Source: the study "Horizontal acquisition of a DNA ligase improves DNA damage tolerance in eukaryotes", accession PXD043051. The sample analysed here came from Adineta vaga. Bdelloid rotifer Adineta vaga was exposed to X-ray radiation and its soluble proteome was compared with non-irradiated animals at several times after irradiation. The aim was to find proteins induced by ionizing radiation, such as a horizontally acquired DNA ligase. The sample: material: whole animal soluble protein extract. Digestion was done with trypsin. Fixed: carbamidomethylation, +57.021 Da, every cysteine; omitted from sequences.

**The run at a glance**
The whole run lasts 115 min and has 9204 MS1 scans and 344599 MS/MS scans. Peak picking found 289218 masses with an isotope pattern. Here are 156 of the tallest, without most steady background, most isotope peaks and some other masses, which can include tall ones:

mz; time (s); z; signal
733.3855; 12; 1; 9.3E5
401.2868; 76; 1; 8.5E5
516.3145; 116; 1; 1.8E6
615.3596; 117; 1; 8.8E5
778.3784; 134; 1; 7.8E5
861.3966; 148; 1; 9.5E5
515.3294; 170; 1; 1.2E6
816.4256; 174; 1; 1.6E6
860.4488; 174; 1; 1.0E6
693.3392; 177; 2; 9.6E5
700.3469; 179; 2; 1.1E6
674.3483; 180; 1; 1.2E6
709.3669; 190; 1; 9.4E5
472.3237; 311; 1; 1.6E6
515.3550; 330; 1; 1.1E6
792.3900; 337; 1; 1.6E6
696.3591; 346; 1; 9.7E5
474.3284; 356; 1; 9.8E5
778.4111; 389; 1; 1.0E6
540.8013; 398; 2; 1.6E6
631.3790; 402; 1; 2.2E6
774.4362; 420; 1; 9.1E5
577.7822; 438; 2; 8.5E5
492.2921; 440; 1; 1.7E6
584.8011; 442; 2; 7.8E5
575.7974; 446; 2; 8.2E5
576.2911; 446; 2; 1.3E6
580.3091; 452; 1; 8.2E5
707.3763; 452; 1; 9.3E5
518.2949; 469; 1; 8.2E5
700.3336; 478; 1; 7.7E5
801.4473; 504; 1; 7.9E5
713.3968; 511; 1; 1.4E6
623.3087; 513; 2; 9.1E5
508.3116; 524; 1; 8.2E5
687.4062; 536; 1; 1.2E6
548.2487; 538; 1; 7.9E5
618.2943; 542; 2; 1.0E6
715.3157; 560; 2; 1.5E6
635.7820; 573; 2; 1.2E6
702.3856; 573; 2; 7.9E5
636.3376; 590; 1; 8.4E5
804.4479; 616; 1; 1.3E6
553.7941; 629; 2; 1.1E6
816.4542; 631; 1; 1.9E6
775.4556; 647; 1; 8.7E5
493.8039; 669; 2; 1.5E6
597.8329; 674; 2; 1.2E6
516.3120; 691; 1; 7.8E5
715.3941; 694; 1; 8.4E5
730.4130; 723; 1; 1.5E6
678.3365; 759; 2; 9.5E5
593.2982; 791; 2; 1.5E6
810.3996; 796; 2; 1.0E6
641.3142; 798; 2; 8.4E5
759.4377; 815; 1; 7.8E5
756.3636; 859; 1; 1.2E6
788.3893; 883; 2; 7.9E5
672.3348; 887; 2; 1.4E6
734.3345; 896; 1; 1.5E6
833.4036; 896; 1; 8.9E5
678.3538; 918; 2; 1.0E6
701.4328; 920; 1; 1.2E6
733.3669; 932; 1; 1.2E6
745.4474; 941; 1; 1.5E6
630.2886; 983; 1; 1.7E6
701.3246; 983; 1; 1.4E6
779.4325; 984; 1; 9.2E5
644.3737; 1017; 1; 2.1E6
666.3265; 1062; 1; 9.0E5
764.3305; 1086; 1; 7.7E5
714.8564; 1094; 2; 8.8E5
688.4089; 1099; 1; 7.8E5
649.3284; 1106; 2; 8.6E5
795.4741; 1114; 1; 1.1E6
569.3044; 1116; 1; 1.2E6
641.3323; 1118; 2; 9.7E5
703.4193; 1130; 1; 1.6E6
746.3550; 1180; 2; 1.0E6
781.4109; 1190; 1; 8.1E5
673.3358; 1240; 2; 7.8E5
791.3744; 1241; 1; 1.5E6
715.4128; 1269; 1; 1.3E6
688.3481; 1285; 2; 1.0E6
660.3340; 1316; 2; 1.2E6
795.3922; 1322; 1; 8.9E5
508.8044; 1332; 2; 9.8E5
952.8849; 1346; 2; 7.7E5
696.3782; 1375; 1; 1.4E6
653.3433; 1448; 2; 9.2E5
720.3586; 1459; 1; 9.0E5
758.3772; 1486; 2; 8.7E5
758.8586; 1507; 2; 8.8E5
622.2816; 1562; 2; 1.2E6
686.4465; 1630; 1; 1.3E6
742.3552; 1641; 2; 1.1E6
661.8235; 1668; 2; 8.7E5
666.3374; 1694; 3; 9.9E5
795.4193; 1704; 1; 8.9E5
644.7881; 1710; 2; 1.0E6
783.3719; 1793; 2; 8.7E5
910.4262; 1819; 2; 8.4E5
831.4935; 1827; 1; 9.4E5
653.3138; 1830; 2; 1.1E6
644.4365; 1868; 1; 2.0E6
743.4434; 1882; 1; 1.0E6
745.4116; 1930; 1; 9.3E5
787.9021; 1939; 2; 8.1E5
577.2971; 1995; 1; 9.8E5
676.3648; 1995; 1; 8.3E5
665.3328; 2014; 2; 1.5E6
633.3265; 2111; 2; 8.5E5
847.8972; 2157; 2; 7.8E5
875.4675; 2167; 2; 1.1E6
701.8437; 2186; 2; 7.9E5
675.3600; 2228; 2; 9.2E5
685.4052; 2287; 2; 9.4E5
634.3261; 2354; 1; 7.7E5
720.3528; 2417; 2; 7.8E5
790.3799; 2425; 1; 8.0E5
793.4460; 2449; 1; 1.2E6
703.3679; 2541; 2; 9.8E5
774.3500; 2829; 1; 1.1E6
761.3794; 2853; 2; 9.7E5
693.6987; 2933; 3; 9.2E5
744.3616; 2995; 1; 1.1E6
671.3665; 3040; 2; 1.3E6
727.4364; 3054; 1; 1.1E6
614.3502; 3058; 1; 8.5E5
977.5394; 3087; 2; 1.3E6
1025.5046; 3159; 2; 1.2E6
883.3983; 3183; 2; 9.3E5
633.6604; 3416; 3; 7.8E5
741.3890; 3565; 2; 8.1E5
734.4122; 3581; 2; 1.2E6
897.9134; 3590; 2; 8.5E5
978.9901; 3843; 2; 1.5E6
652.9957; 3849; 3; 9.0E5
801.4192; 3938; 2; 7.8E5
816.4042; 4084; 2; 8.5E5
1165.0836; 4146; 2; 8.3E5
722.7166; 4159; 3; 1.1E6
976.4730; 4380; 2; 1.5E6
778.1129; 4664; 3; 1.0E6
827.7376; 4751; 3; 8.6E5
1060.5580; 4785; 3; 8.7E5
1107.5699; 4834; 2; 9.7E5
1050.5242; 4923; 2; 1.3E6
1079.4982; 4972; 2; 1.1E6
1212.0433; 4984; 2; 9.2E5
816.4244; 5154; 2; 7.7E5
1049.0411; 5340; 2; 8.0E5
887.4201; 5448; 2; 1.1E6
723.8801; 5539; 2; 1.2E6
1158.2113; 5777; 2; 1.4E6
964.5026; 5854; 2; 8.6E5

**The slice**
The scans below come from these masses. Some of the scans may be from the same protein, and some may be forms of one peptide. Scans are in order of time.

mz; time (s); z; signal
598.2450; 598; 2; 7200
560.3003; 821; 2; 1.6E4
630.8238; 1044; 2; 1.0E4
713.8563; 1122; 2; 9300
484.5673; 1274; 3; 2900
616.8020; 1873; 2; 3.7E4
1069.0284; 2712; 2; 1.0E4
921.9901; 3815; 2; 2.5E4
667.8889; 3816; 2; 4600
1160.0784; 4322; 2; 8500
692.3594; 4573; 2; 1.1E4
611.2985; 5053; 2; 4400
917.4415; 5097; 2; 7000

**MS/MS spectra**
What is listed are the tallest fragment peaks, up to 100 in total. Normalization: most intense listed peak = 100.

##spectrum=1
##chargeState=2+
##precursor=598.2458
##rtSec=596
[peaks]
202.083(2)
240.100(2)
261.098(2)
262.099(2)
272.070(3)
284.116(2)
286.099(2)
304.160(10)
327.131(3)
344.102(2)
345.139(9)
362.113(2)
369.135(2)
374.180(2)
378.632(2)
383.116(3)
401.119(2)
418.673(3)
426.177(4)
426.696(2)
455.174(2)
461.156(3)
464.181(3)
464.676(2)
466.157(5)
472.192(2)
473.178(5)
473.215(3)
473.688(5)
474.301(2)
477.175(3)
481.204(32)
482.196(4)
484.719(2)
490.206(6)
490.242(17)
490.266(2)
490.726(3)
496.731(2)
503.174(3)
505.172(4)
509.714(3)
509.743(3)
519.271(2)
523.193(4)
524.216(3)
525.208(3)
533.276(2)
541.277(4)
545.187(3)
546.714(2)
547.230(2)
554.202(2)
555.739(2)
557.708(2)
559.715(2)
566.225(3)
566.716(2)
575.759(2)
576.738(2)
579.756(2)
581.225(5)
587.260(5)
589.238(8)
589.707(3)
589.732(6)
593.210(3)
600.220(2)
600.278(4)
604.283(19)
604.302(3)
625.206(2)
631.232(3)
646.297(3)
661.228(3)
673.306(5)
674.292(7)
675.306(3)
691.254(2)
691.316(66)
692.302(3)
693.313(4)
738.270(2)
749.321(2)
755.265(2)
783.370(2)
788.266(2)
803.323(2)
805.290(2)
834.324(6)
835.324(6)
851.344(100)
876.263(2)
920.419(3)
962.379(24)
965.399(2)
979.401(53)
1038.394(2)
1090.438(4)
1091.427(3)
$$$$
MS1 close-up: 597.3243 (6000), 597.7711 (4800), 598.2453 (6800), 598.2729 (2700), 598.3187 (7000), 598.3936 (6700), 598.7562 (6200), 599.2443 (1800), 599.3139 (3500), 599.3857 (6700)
Sequence: SEQCSNWER [confident, 99%]
Protein: 3'-5' exonuclease domain-containing protein (EDS130_LOCUS15402, A0A813UGV4, Adineta ricciae)
Peaks accounted for: [(304.16, "y2"), (490.24, "y3"), (604.28, "y4"), (691.32, "y5"), (851.34, "y6"), (426.18, "y6++"), (979.40, "y7"), (490.21, "y7++"), (345.14, "b3"), (505.17, "b4"), (473.22, "y3-NH3"), (587.26, "y4-NH3"), (673.31, "y5-H2O"), (674.29, "y5-NH3"), (834.32, "y6-NH3"), (962.38, "y7-NH3"), (481.20, "y7-H2O++"), (1090.44, "y8-H2O"), (1091.43, "y8-NH3"), (327.13, "b3-H2O"), (477.18, "a4"), (589.24, "prec-H2O++"), (589.73, "prec-NH3++"), (202.08, "SN internal"), (344.10, "CSN-H2O internal"), (362.11, "CSN internal")]

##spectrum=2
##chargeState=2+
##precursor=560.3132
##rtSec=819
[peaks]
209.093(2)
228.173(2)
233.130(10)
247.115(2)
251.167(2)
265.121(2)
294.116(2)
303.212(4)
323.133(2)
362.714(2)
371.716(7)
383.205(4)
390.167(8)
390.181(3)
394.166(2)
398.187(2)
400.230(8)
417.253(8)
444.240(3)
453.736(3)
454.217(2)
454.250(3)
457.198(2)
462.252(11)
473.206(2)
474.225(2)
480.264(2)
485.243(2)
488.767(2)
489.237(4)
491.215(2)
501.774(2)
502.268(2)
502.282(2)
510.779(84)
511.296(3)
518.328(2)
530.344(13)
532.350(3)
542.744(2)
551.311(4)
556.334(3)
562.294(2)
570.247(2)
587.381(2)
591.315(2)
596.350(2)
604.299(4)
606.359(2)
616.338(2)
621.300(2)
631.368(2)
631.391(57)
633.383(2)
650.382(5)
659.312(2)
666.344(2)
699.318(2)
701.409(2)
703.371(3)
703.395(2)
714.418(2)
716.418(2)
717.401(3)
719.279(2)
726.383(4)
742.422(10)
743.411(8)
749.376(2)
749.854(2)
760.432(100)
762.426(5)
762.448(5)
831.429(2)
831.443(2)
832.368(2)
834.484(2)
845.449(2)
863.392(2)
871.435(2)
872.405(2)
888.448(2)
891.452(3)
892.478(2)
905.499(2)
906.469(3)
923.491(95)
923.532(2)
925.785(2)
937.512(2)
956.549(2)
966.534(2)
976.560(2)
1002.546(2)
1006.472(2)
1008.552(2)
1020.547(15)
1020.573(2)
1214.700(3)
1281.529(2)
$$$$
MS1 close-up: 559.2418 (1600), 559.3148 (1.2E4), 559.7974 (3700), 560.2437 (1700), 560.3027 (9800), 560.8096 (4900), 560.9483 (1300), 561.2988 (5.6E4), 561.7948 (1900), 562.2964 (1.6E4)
Sequence: VPYETLNKR [confident, 99%]
Protein: Macrophage erythroblast attacher (IZO911_LOCUS33724, A0A815D0C5, Adineta steineri)
Peaks accounted for: [(303.21, "y2"), (417.25, "y3"), (530.34, "y4"), (631.39, "y5"), (760.43, "y6"), (923.49, "y7"), (462.25, "y7++"), (1020.55, "y8"), (510.78, "y8++"), (489.24, "b4"), (703.37, "b6"), (400.23, "y3-NH3"), (742.42, "y6-H2O"), (743.41, "y6-NH3"), (371.72, "y6-H2O++"), (905.50, "y7-H2O"), (906.47, "y7-NH3"), (453.74, "y7-NH3++"), (1002.55, "y8-H2O"), (501.77, "y8-H2O++"), (502.27, "y8-NH3++"), (551.31, "prec-H2O++"), (390.17, "PYE internal"), (491.22, "PYET internal"), (604.30, "PYETL internal")]

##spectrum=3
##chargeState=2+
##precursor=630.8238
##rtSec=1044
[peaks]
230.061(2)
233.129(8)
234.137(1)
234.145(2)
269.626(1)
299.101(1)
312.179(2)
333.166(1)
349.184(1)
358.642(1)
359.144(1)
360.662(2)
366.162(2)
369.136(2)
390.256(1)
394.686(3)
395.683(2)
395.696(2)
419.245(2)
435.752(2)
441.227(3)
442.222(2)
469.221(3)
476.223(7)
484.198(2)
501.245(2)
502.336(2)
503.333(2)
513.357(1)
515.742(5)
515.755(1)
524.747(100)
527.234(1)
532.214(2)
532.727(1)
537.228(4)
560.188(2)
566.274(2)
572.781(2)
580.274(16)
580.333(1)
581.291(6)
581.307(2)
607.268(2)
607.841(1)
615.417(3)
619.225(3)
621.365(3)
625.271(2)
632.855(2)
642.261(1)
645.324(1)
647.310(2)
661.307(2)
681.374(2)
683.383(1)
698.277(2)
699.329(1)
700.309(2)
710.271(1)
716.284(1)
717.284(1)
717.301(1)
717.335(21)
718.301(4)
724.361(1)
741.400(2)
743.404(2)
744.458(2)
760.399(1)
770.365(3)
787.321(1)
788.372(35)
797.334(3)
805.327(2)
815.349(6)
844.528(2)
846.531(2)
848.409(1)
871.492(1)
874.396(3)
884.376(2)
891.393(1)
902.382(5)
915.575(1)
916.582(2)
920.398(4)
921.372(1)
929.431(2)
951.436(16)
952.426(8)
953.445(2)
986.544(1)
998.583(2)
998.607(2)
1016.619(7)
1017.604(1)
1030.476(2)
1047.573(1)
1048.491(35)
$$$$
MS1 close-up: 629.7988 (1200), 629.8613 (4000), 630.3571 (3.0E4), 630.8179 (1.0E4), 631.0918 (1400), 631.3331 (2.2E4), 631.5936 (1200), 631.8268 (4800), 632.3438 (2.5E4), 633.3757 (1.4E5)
Sequence: VLPYAHCSVSK [probable, 95%]
Protein: Macrophage erythroblast attacher (IZO911_LOCUS33724, A0A815D0C5, Adineta steineri)
Peaks accounted for: [(234.15, "y2"), (580.27, "y5"), (717.34, "y6"), (788.37, "y7"), (394.69, "y7++"), (951.44, "y8"), (476.22, "y8++"), (1048.49, "y9"), (524.75, "y9++"), (581.29, "y10++"), (681.37, "b6"), (699.33, "y6-H2O"), (700.31, "y6-NH3"), (770.37, "y7-H2O"), (1030.48, "y9-H2O"), (515.74, "y9-H2O++"), (572.78, "y10-NH3++"), (369.14, "AHC internal"), (469.22, "PYAH internal"), (484.20, "HCSV internal"), (716.28, "PYAHCS internal")]

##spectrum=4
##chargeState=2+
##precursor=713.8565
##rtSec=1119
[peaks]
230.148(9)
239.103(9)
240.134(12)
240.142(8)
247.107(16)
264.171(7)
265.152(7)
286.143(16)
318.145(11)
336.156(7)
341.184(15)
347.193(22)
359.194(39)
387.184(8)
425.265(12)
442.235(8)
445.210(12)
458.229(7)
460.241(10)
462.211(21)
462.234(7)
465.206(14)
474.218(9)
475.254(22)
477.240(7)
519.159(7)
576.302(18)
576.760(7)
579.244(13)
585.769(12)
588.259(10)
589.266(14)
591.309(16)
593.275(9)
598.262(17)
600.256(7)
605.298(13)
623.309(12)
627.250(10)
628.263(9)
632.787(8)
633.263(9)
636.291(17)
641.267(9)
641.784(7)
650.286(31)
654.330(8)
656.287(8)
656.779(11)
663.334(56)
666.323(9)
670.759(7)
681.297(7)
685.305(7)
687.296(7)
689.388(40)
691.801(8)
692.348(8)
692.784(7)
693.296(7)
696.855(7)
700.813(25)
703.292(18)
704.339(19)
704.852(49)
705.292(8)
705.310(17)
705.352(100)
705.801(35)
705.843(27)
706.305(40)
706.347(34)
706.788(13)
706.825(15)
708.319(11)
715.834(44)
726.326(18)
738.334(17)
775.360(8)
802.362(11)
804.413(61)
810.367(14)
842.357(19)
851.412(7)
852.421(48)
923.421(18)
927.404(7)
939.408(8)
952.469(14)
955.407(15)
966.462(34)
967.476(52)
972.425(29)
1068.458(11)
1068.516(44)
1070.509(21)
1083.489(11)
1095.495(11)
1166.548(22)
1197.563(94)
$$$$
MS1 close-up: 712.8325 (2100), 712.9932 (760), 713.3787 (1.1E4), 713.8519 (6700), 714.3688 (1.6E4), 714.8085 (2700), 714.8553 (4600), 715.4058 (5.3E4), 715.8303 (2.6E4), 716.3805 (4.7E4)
Sequence: TKETYDLTQAEK [confident, 99%]
Protein: Macrophage erythroblast attacher (IZO911_LOCUS33724, A0A815D0C5, Adineta steineri)
Peaks accounted for: [(347.19, "y3"), (475.25, "y4"), (576.30, "y5"), (689.39, "y6"), (804.41, "y7"), (967.48, "y8"), (1068.52, "y9"), (1197.56, "y10"), (663.33, "y11++"), (230.15, "b2"), (359.19, "b3"), (460.24, "b4"), (623.31, "b5"), (738.33, "b6"), (851.41, "b7"), (952.47, "b8"), (458.23, "y4-NH3"), (654.33, "y11-H2O++"), (341.18, "b3-H2O"), (442.24, "b4-H2O"), (605.30, "b5-H2O"), (704.85, "prec-H2O++"), (705.35, "prec-NH3++")]

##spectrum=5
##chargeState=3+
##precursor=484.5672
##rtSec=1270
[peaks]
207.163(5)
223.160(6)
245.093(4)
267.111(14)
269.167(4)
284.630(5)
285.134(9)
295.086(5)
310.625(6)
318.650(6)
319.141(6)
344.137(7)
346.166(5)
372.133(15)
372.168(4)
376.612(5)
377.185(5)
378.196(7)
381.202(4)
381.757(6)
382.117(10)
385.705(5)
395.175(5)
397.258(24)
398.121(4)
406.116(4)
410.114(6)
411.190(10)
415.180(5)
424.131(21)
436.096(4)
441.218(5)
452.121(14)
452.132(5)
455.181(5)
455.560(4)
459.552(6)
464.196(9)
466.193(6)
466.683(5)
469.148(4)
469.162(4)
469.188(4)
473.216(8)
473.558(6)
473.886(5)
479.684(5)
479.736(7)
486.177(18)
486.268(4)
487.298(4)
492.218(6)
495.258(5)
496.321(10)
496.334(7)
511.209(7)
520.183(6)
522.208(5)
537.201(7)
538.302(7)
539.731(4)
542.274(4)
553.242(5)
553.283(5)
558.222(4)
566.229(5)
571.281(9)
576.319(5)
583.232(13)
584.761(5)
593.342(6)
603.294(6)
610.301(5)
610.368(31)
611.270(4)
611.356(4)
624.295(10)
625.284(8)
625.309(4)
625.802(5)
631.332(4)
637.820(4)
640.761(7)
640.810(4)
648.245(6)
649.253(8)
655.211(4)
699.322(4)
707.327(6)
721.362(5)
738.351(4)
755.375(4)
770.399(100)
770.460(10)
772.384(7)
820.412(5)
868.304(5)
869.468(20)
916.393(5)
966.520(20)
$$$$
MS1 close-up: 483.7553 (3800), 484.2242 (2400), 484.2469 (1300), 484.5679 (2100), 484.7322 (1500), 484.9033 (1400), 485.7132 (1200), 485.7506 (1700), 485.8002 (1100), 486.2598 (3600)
Sequence: NPNCPVCNVHLK [confident, 99%]
Protein: Macrophage erythroblast attacher (IZO911_LOCUS33724, A0A815D0C5, Adineta steineri)
Peaks accounted for: [(397.26, "y3"), (496.32, "y4"), (610.37, "y5"), (770.40, "y6"), (385.71, "y6++"), (869.47, "y7"), (966.52, "y8"), (486.18, "b4"), (583.23, "b5"), (593.34, "y5-NH3"), (469.15, "b4-NH3"), (372.13, "PNC internal"), (469.19, "PNCP internal"), (473.22, "VCNV internal"), (511.21, "CNVH internal"), (707.33, "PVCNVH internal")]

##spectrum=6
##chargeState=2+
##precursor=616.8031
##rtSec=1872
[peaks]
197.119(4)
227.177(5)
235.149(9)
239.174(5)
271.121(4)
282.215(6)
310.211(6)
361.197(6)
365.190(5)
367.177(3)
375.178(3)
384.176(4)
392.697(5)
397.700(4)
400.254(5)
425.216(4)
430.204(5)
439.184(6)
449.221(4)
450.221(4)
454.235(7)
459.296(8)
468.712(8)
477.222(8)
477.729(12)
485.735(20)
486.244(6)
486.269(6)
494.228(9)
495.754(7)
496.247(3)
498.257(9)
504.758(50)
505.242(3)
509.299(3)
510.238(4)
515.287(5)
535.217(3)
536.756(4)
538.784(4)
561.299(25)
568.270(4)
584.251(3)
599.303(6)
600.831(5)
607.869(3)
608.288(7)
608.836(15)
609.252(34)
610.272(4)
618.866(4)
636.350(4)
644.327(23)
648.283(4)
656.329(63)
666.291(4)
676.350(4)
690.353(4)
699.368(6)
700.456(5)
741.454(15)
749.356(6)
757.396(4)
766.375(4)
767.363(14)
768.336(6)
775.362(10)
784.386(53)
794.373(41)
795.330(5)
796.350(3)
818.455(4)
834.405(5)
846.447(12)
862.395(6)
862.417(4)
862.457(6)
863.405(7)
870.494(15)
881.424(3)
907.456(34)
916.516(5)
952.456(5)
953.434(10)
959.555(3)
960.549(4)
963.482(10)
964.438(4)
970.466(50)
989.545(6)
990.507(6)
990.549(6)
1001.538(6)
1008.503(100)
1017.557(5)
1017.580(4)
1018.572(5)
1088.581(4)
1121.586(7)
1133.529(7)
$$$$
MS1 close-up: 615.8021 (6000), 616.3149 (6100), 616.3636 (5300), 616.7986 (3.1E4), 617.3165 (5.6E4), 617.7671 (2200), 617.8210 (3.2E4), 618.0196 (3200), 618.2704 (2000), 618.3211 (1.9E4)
Sequence: VYWQGTHWR [confident, 99%]
Protein: 3'-5' exonuclease domain-containing protein (EDS130_LOCUS15402, A0A813UGV4, Adineta ricciae)
Peaks accounted for: [(361.20, "y2"), (498.26, "y3"), (599.30, "y4"), (656.33, "y5"), (784.39, "y6"), (392.70, "y6++"), (970.47, "y7"), (485.74, "y7++"), (1133.53, "y8"), (449.22, "b3"), (766.38, "y6-H2O"), (767.36, "y6-NH3"), (384.18, "y6-NH3++"), (952.46, "y7-H2O"), (953.43, "y7-NH3"), (477.22, "y7-NH3++"), (235.15, "a2"), (608.29, "prec-NH3++")]

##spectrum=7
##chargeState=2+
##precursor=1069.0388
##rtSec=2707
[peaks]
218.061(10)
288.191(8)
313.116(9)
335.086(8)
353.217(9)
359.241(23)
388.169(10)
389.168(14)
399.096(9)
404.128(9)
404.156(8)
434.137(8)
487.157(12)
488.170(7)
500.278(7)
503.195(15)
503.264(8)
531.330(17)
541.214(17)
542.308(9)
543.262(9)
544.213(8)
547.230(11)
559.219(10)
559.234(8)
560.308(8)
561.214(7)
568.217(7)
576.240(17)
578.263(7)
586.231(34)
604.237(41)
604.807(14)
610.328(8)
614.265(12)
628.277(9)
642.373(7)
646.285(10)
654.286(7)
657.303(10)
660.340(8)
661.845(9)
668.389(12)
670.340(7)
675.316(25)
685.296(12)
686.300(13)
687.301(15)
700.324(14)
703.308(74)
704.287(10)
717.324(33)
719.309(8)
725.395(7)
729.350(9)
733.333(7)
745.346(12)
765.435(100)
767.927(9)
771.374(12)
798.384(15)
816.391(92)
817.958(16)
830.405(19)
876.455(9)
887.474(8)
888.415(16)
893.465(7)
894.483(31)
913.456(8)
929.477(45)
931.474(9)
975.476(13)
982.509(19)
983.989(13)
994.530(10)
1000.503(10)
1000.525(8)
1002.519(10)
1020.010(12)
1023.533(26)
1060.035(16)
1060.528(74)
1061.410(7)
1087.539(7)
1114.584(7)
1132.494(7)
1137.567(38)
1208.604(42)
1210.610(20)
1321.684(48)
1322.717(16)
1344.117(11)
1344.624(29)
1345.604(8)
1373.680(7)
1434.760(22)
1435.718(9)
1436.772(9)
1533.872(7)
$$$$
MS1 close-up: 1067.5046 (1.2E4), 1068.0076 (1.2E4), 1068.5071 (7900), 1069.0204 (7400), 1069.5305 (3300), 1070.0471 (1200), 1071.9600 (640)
Sequence: VAGCDTVILANEEPHTAAIR [confident, 99%]
Protein: 3'-5' exonuclease domain-containing protein (EDS130_LOCUS15402, A0A813UGV4, Adineta ricciae)
Peaks accounted for: [(359.24, "y3"), (531.33, "y5"), (668.39, "y6"), (765.44, "y7"), (894.48, "y8"), (1023.53, "y9"), (1137.57, "y10"), (1208.60, "y11"), (604.81, "y11++"), (1321.68, "y12"), (1434.76, "y13"), (817.96, "y15++"), (983.99, "y18++"), (388.17, "b4"), (503.20, "b5"), (604.24, "b6"), (703.31, "b7"), (816.39, "b8"), (929.48, "b9"), (1000.50, "b10"), (876.46, "y8-H2O"), (975.48, "y18-NH3++"), (586.23, "b6-H2O"), (685.30, "b7-H2O"), (798.38, "b8-H2O"), (982.51, "b10-H2O"), (675.32, "a7"), (1060.04, "prec-H2O++"), (1060.53, "prec-NH3++"), (218.06, "GC internal"), (404.13, "AGCD internal"), (434.14, "GCDT internal")]

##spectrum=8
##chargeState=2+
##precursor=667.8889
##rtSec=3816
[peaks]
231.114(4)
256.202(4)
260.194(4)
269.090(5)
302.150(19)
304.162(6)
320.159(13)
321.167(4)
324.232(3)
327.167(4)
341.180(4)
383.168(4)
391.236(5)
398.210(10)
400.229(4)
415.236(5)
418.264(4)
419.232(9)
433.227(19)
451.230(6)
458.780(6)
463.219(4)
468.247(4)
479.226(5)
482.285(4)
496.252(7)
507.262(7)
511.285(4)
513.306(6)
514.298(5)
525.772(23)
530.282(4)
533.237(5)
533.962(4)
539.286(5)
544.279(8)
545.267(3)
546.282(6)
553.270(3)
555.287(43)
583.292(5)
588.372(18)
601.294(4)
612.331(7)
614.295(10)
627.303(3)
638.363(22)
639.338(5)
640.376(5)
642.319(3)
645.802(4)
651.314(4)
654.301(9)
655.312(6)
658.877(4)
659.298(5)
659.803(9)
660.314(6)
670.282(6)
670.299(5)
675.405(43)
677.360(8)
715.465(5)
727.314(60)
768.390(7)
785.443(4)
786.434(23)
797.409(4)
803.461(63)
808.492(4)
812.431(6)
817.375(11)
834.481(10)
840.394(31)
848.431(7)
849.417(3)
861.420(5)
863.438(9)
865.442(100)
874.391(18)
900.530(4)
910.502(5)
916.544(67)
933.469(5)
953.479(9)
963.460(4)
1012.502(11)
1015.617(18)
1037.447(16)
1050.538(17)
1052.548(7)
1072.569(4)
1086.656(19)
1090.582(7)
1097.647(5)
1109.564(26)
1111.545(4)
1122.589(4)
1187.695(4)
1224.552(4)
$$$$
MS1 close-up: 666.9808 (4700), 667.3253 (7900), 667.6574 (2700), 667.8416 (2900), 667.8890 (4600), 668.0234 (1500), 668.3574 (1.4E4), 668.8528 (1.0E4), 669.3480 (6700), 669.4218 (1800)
Sequence: FTAVLQSGLSALK [confident, 99%]
Protein: Macrophage erythroblast attacher (IZO911_LOCUS33724, A0A815D0C5, Adineta steineri)
Peaks accounted for: [(260.19, "y2"), (418.26, "y4"), (588.37, "y6"), (675.41, "y7"), (803.46, "y8"), (916.54, "y9"), (458.78, "y9++"), (1015.62, "y10"), (1086.66, "y11"), (1187.70, "y12"), (320.16, "b3"), (419.23, "b4"), (785.44, "y8-H2O"), (786.43, "y8-NH3"), (231.11, "b2-H2O"), (302.15, "b3-H2O"), (514.30, "b5-H2O"), (391.24, "a4"), (658.88, "prec-H2O++")]

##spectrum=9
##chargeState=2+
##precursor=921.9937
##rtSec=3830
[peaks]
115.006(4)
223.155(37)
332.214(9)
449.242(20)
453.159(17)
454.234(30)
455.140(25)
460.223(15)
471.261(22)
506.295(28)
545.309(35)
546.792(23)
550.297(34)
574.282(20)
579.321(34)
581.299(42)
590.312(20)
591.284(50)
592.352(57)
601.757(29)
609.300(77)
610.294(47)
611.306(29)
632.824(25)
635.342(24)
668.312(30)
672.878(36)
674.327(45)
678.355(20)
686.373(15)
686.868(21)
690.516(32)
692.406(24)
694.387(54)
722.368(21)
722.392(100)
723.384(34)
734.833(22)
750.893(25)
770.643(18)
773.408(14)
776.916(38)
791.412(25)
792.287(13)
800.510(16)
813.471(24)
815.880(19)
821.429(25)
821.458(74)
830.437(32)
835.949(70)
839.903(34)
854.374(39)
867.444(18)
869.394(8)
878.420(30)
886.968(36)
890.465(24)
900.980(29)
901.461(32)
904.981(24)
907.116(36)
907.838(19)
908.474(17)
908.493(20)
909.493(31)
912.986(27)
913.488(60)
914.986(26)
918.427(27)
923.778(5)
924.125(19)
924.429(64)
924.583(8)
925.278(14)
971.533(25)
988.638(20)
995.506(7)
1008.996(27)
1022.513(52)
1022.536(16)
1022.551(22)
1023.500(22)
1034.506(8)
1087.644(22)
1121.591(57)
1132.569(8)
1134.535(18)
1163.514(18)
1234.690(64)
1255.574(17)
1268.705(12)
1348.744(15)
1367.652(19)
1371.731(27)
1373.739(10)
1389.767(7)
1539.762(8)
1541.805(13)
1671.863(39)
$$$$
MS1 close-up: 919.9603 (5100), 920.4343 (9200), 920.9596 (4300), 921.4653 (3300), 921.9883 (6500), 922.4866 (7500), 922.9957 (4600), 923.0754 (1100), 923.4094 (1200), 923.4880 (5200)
Sequence: ATGIEHLVNSEIYLAGR [confident, 99%]
Protein: Macrophage erythroblast attacher (IZO911_LOCUS33724, A0A815D0C5, Adineta steineri)
Peaks accounted for: [(579.32, "y5"), (692.41, "y6"), (908.47, "y8"), (1121.59, "y10"), (1234.69, "y11"), (1371.73, "y12"), (686.37, "y12++"), (750.89, "y13++"), (835.95, "y15++"), (609.30, "b6"), (722.39, "b7"), (821.46, "b8"), (1022.54, "b10"), (632.82, "b12++"), (890.47, "y8-H2O"), (454.23, "b5-H2O"), (591.28, "b6-H2O"), (1134.54, "b11-NH3"), (694.39, "a7"), (912.99, "prec-H2O++"), (913.49, "prec-NH3++")]

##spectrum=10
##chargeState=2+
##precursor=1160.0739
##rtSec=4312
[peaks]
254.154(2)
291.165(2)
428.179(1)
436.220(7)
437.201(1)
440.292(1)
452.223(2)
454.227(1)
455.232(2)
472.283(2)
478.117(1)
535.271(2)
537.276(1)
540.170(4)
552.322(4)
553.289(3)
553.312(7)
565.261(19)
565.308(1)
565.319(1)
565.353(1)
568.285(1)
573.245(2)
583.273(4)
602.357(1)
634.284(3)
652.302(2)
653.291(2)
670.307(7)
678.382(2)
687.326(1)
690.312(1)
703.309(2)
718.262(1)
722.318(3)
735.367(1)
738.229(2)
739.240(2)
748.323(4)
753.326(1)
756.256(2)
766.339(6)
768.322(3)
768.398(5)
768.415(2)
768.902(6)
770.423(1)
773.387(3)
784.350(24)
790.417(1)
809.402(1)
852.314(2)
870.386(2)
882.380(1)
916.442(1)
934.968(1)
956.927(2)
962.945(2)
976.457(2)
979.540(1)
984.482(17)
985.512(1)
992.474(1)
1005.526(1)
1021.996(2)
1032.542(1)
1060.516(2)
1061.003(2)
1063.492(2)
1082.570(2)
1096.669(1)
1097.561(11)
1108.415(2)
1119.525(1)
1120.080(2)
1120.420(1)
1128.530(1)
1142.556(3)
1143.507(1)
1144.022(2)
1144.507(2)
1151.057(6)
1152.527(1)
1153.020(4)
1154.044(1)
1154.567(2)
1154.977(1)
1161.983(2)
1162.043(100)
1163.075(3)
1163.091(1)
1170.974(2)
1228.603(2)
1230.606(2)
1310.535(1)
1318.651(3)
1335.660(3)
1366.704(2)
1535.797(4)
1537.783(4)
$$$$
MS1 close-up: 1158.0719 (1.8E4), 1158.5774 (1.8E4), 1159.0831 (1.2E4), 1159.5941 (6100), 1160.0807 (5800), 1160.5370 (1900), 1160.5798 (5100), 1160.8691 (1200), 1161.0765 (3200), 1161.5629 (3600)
Sequence: EPINESNPPLMLPNGYVYGSK [confident, 99%]
Protein: Macrophage erythroblast attacher (IZO911_LOCUS33724, A0A815D0C5, Adineta steineri)
Peaks accounted for: [(291.17, "y3"), (553.29, "y5"), (773.39, "y7"), (984.48, "y9"), (1097.56, "y10"), (1228.60, "y11"), (1535.80, "y14"), (768.40, "y14++"), (454.23, "b4"), (583.27, "b5"), (670.31, "b6"), (784.35, "b7"), (1335.66, "b12"), (870.39, "y8-NH3"), (436.22, "b4-H2O"), (437.20, "b4-NH3"), (565.26, "b5-H2O"), (652.30, "b6-H2O"), (766.34, "b7-H2O"), (1318.65, "b12-NH3"), (1151.06, "prec-H2O++"), (428.18, "ESNP internal"), (552.32, "PPLML internal"), (768.90, "y14++ iso1")]

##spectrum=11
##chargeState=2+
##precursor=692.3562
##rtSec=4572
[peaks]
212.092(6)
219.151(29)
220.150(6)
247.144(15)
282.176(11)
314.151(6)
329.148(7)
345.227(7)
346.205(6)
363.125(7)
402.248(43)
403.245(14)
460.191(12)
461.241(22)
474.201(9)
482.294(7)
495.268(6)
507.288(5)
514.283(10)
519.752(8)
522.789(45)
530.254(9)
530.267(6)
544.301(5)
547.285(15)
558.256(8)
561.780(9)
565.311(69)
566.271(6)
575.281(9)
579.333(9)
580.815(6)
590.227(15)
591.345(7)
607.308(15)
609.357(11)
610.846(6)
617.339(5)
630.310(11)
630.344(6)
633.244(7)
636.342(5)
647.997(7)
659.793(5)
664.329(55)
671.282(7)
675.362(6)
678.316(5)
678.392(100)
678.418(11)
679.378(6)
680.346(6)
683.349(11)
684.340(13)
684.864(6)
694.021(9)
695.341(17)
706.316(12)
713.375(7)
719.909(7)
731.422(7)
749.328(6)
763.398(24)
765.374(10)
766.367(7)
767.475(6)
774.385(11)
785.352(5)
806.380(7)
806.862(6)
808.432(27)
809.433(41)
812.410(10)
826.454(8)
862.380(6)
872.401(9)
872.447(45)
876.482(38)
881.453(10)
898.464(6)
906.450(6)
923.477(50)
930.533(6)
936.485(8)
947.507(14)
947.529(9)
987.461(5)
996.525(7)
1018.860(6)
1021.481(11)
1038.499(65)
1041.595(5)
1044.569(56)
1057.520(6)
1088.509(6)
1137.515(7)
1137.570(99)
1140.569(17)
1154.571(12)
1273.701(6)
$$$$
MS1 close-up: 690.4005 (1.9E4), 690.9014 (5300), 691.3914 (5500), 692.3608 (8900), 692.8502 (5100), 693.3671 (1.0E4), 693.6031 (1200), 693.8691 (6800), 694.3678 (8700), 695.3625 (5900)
Sequence: FVVDNMLYGLGR [confident, 99%]
Protein: 3'-5' exonuclease domain-containing protein (EDS130_LOCUS15402, A0A813UGV4, Adineta ricciae)
Peaks accounted for: [(345.23, "y3"), (402.25, "y4"), (565.31, "y5"), (678.39, "y6"), (809.43, "y7"), (923.48, "y8"), (1038.50, "y9"), (519.75, "y9++"), (1137.57, "y10"), (247.14, "b2"), (461.24, "b4"), (575.28, "b5"), (706.32, "b6"), (906.45, "y8-NH3"), (558.26, "b5-NH3"), (1021.48, "b9-H2O"), (219.15, "a2"), (547.29, "a5"), (683.35, "prec-H2O++"), (329.15, "VDN internal"), (474.20, "DNML internal")]

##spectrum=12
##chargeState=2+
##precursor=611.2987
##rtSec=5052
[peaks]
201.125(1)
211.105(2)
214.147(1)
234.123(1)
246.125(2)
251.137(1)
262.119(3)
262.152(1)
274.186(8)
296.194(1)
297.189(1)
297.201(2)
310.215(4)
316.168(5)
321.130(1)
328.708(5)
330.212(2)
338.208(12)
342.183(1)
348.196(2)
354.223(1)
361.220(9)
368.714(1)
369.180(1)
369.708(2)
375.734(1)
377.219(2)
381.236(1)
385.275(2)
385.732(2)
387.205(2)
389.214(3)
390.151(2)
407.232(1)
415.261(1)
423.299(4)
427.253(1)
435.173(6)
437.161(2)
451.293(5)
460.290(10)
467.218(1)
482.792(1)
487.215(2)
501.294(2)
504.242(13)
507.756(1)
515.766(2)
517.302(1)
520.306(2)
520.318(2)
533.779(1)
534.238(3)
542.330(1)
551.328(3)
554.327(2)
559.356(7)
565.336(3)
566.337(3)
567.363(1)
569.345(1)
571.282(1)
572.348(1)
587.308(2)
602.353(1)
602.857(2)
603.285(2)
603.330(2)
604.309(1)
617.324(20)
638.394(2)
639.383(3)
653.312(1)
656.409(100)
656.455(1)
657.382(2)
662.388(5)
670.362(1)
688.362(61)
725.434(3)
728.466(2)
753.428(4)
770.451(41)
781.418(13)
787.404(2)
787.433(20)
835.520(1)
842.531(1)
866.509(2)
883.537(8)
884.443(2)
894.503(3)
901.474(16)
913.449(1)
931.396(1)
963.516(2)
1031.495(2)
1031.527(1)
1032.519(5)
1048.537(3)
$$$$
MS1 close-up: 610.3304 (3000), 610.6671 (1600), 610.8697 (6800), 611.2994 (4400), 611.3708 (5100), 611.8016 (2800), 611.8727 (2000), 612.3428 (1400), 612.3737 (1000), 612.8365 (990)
Sequence: [Acetyl]-MFNVALDDVR [confident, 99%]
Protein: a variant or close relative of Macrophage erythroblast attacher (IZO911_LOCUS33724, A0A815D0C5, Adineta steineri)
Peaks accounted for: [(274.19, "y2"), (389.21, "y3"), (504.24, "y4"), (617.32, "y5"), (688.36, "y6"), (787.43, "y7"), (901.47, "y8"), (1048.54, "y9"), (321.13, "b2"), (435.17, "b3"), (534.24, "b4"), (487.22, "y4-NH3"), (884.44, "y8-NH3"), (1031.53, "y9-NH3"), (515.77, "y9-H2O++"), (931.40, "b8-NH3")]

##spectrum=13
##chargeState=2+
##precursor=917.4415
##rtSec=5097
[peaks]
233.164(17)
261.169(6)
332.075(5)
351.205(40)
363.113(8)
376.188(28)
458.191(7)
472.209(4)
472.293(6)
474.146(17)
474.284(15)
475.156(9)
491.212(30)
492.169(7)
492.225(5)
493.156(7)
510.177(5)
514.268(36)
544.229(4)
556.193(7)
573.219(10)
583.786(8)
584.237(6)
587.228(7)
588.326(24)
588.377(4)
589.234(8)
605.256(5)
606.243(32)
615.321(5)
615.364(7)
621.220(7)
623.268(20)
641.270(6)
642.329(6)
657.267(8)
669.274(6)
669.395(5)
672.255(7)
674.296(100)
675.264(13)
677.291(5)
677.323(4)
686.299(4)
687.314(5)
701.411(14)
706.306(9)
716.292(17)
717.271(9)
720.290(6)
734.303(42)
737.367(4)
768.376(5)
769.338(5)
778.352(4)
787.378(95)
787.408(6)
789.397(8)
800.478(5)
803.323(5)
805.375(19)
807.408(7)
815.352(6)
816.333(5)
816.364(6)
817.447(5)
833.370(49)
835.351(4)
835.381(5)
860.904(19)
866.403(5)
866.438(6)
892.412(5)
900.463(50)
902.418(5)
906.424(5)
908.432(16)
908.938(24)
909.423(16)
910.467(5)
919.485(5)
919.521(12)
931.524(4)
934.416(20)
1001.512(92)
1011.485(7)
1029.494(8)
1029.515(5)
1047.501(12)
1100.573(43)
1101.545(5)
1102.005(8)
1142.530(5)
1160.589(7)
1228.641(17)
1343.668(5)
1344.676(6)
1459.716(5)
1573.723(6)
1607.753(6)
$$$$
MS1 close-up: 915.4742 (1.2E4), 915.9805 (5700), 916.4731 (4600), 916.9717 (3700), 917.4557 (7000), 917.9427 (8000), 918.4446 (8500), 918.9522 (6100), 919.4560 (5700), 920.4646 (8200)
Sequence: LFDDDQVTLLCYGFK [confident, 99%]
Protein: a variant or close relative of 3'-5' exonuclease domain-containing protein (EDS130_LOCUS15402, A0A813UGV4, Adineta ricciae)
Peaks accounted for: [(351.21, "y3"), (514.27, "y4"), (674.30, "y5"), (787.38, "y6"), (900.46, "y7"), (1001.51, "y8"), (1100.57, "y9"), (1228.64, "y10"), (1343.67, "y11"), (1573.72, "y13"), (860.90, "y14++"), (376.19, "b3"), (491.21, "b4"), (606.24, "b5"), (734.30, "b6"), (833.37, "b7"), (934.42, "b8"), (1047.50, "b9"), (1160.59, "b10"), (657.27, "y5-NH3"), (778.35, "y13-H2O++"), (716.29, "b6-H2O"), (717.27, "b6-NH3"), (815.35, "b7-H2O"), (816.33, "b7-NH3"), (1029.49, "b9-H2O"), (233.16, "a2"), (706.31, "a6"), (805.38, "a7"), (906.42, "a8"), (908.43, "prec-H2O++"), (908.94, "prec-NH3++"), (458.19, "DDQV internal"), (474.15, "DDDQ internal"), (493.16, "FDDD internal"), (1344.68, "y11 iso1")]

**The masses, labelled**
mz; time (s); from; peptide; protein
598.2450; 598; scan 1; SEQCSNWER; 3'-5' exonuclease domain-containing protein (A0A813UGV4)
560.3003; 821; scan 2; VPYETLNKR; Macrophage erythroblast attacher (A0A815D0C5)
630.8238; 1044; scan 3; VLPYAHCSVSK; Macrophage erythroblast attacher (A0A815D0C5)
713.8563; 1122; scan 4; TKETYDLTQAEK; Macrophage erythroblast attacher (A0A815D0C5)
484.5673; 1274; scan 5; NPNCPVCNVHLK; Macrophage erythroblast attacher (A0A815D0C5)
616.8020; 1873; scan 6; VYWQGTHWR; 3'-5' exonuclease domain-containing protein (A0A813UGV4)
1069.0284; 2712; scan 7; VAGCDTVILANEEPHTAAIR; 3'-5' exonuclease domain-containing protein (A0A813UGV4)
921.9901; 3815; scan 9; ATGIEHLVNSEIYLAGR; Macrophage erythroblast attacher (A0A815D0C5)
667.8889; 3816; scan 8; FTAVLQSGLSALK; Macrophage erythroblast attacher (A0A815D0C5)
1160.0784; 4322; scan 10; EPINESNPPLMLPNGYVYGSK; Macrophage erythroblast attacher (A0A815D0C5)
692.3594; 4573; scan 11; FVVDNMLYGLGR; 3'-5' exonuclease domain-containing protein (A0A813UGV4)
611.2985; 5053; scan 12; [Acetyl]-MFNVALDDVR; a variant or close relative of Macrophage erythroblast attacher (A0A815D0C5)
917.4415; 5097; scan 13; LFDDDQVTLLCYGFK; a variant or close relative of 3'-5' exonuclease domain-containing protein (A0A813UGV4)

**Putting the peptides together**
- Scans 1, 6, 7, 11 and 13: 5 peptides of 3'-5' exonuclease domain-containing protein (EDS130_LOCUS15402, A0A813UGV4, Adineta ricciae) or of its close relatives.
- Scans 2, 3, 4, 5, 8, 9, 10 and 12: 8 peptides of Macrophage erythroblast attacher (IZO911_LOCUS33724, A0A815D0C5, Adineta steineri) or of its close relatives.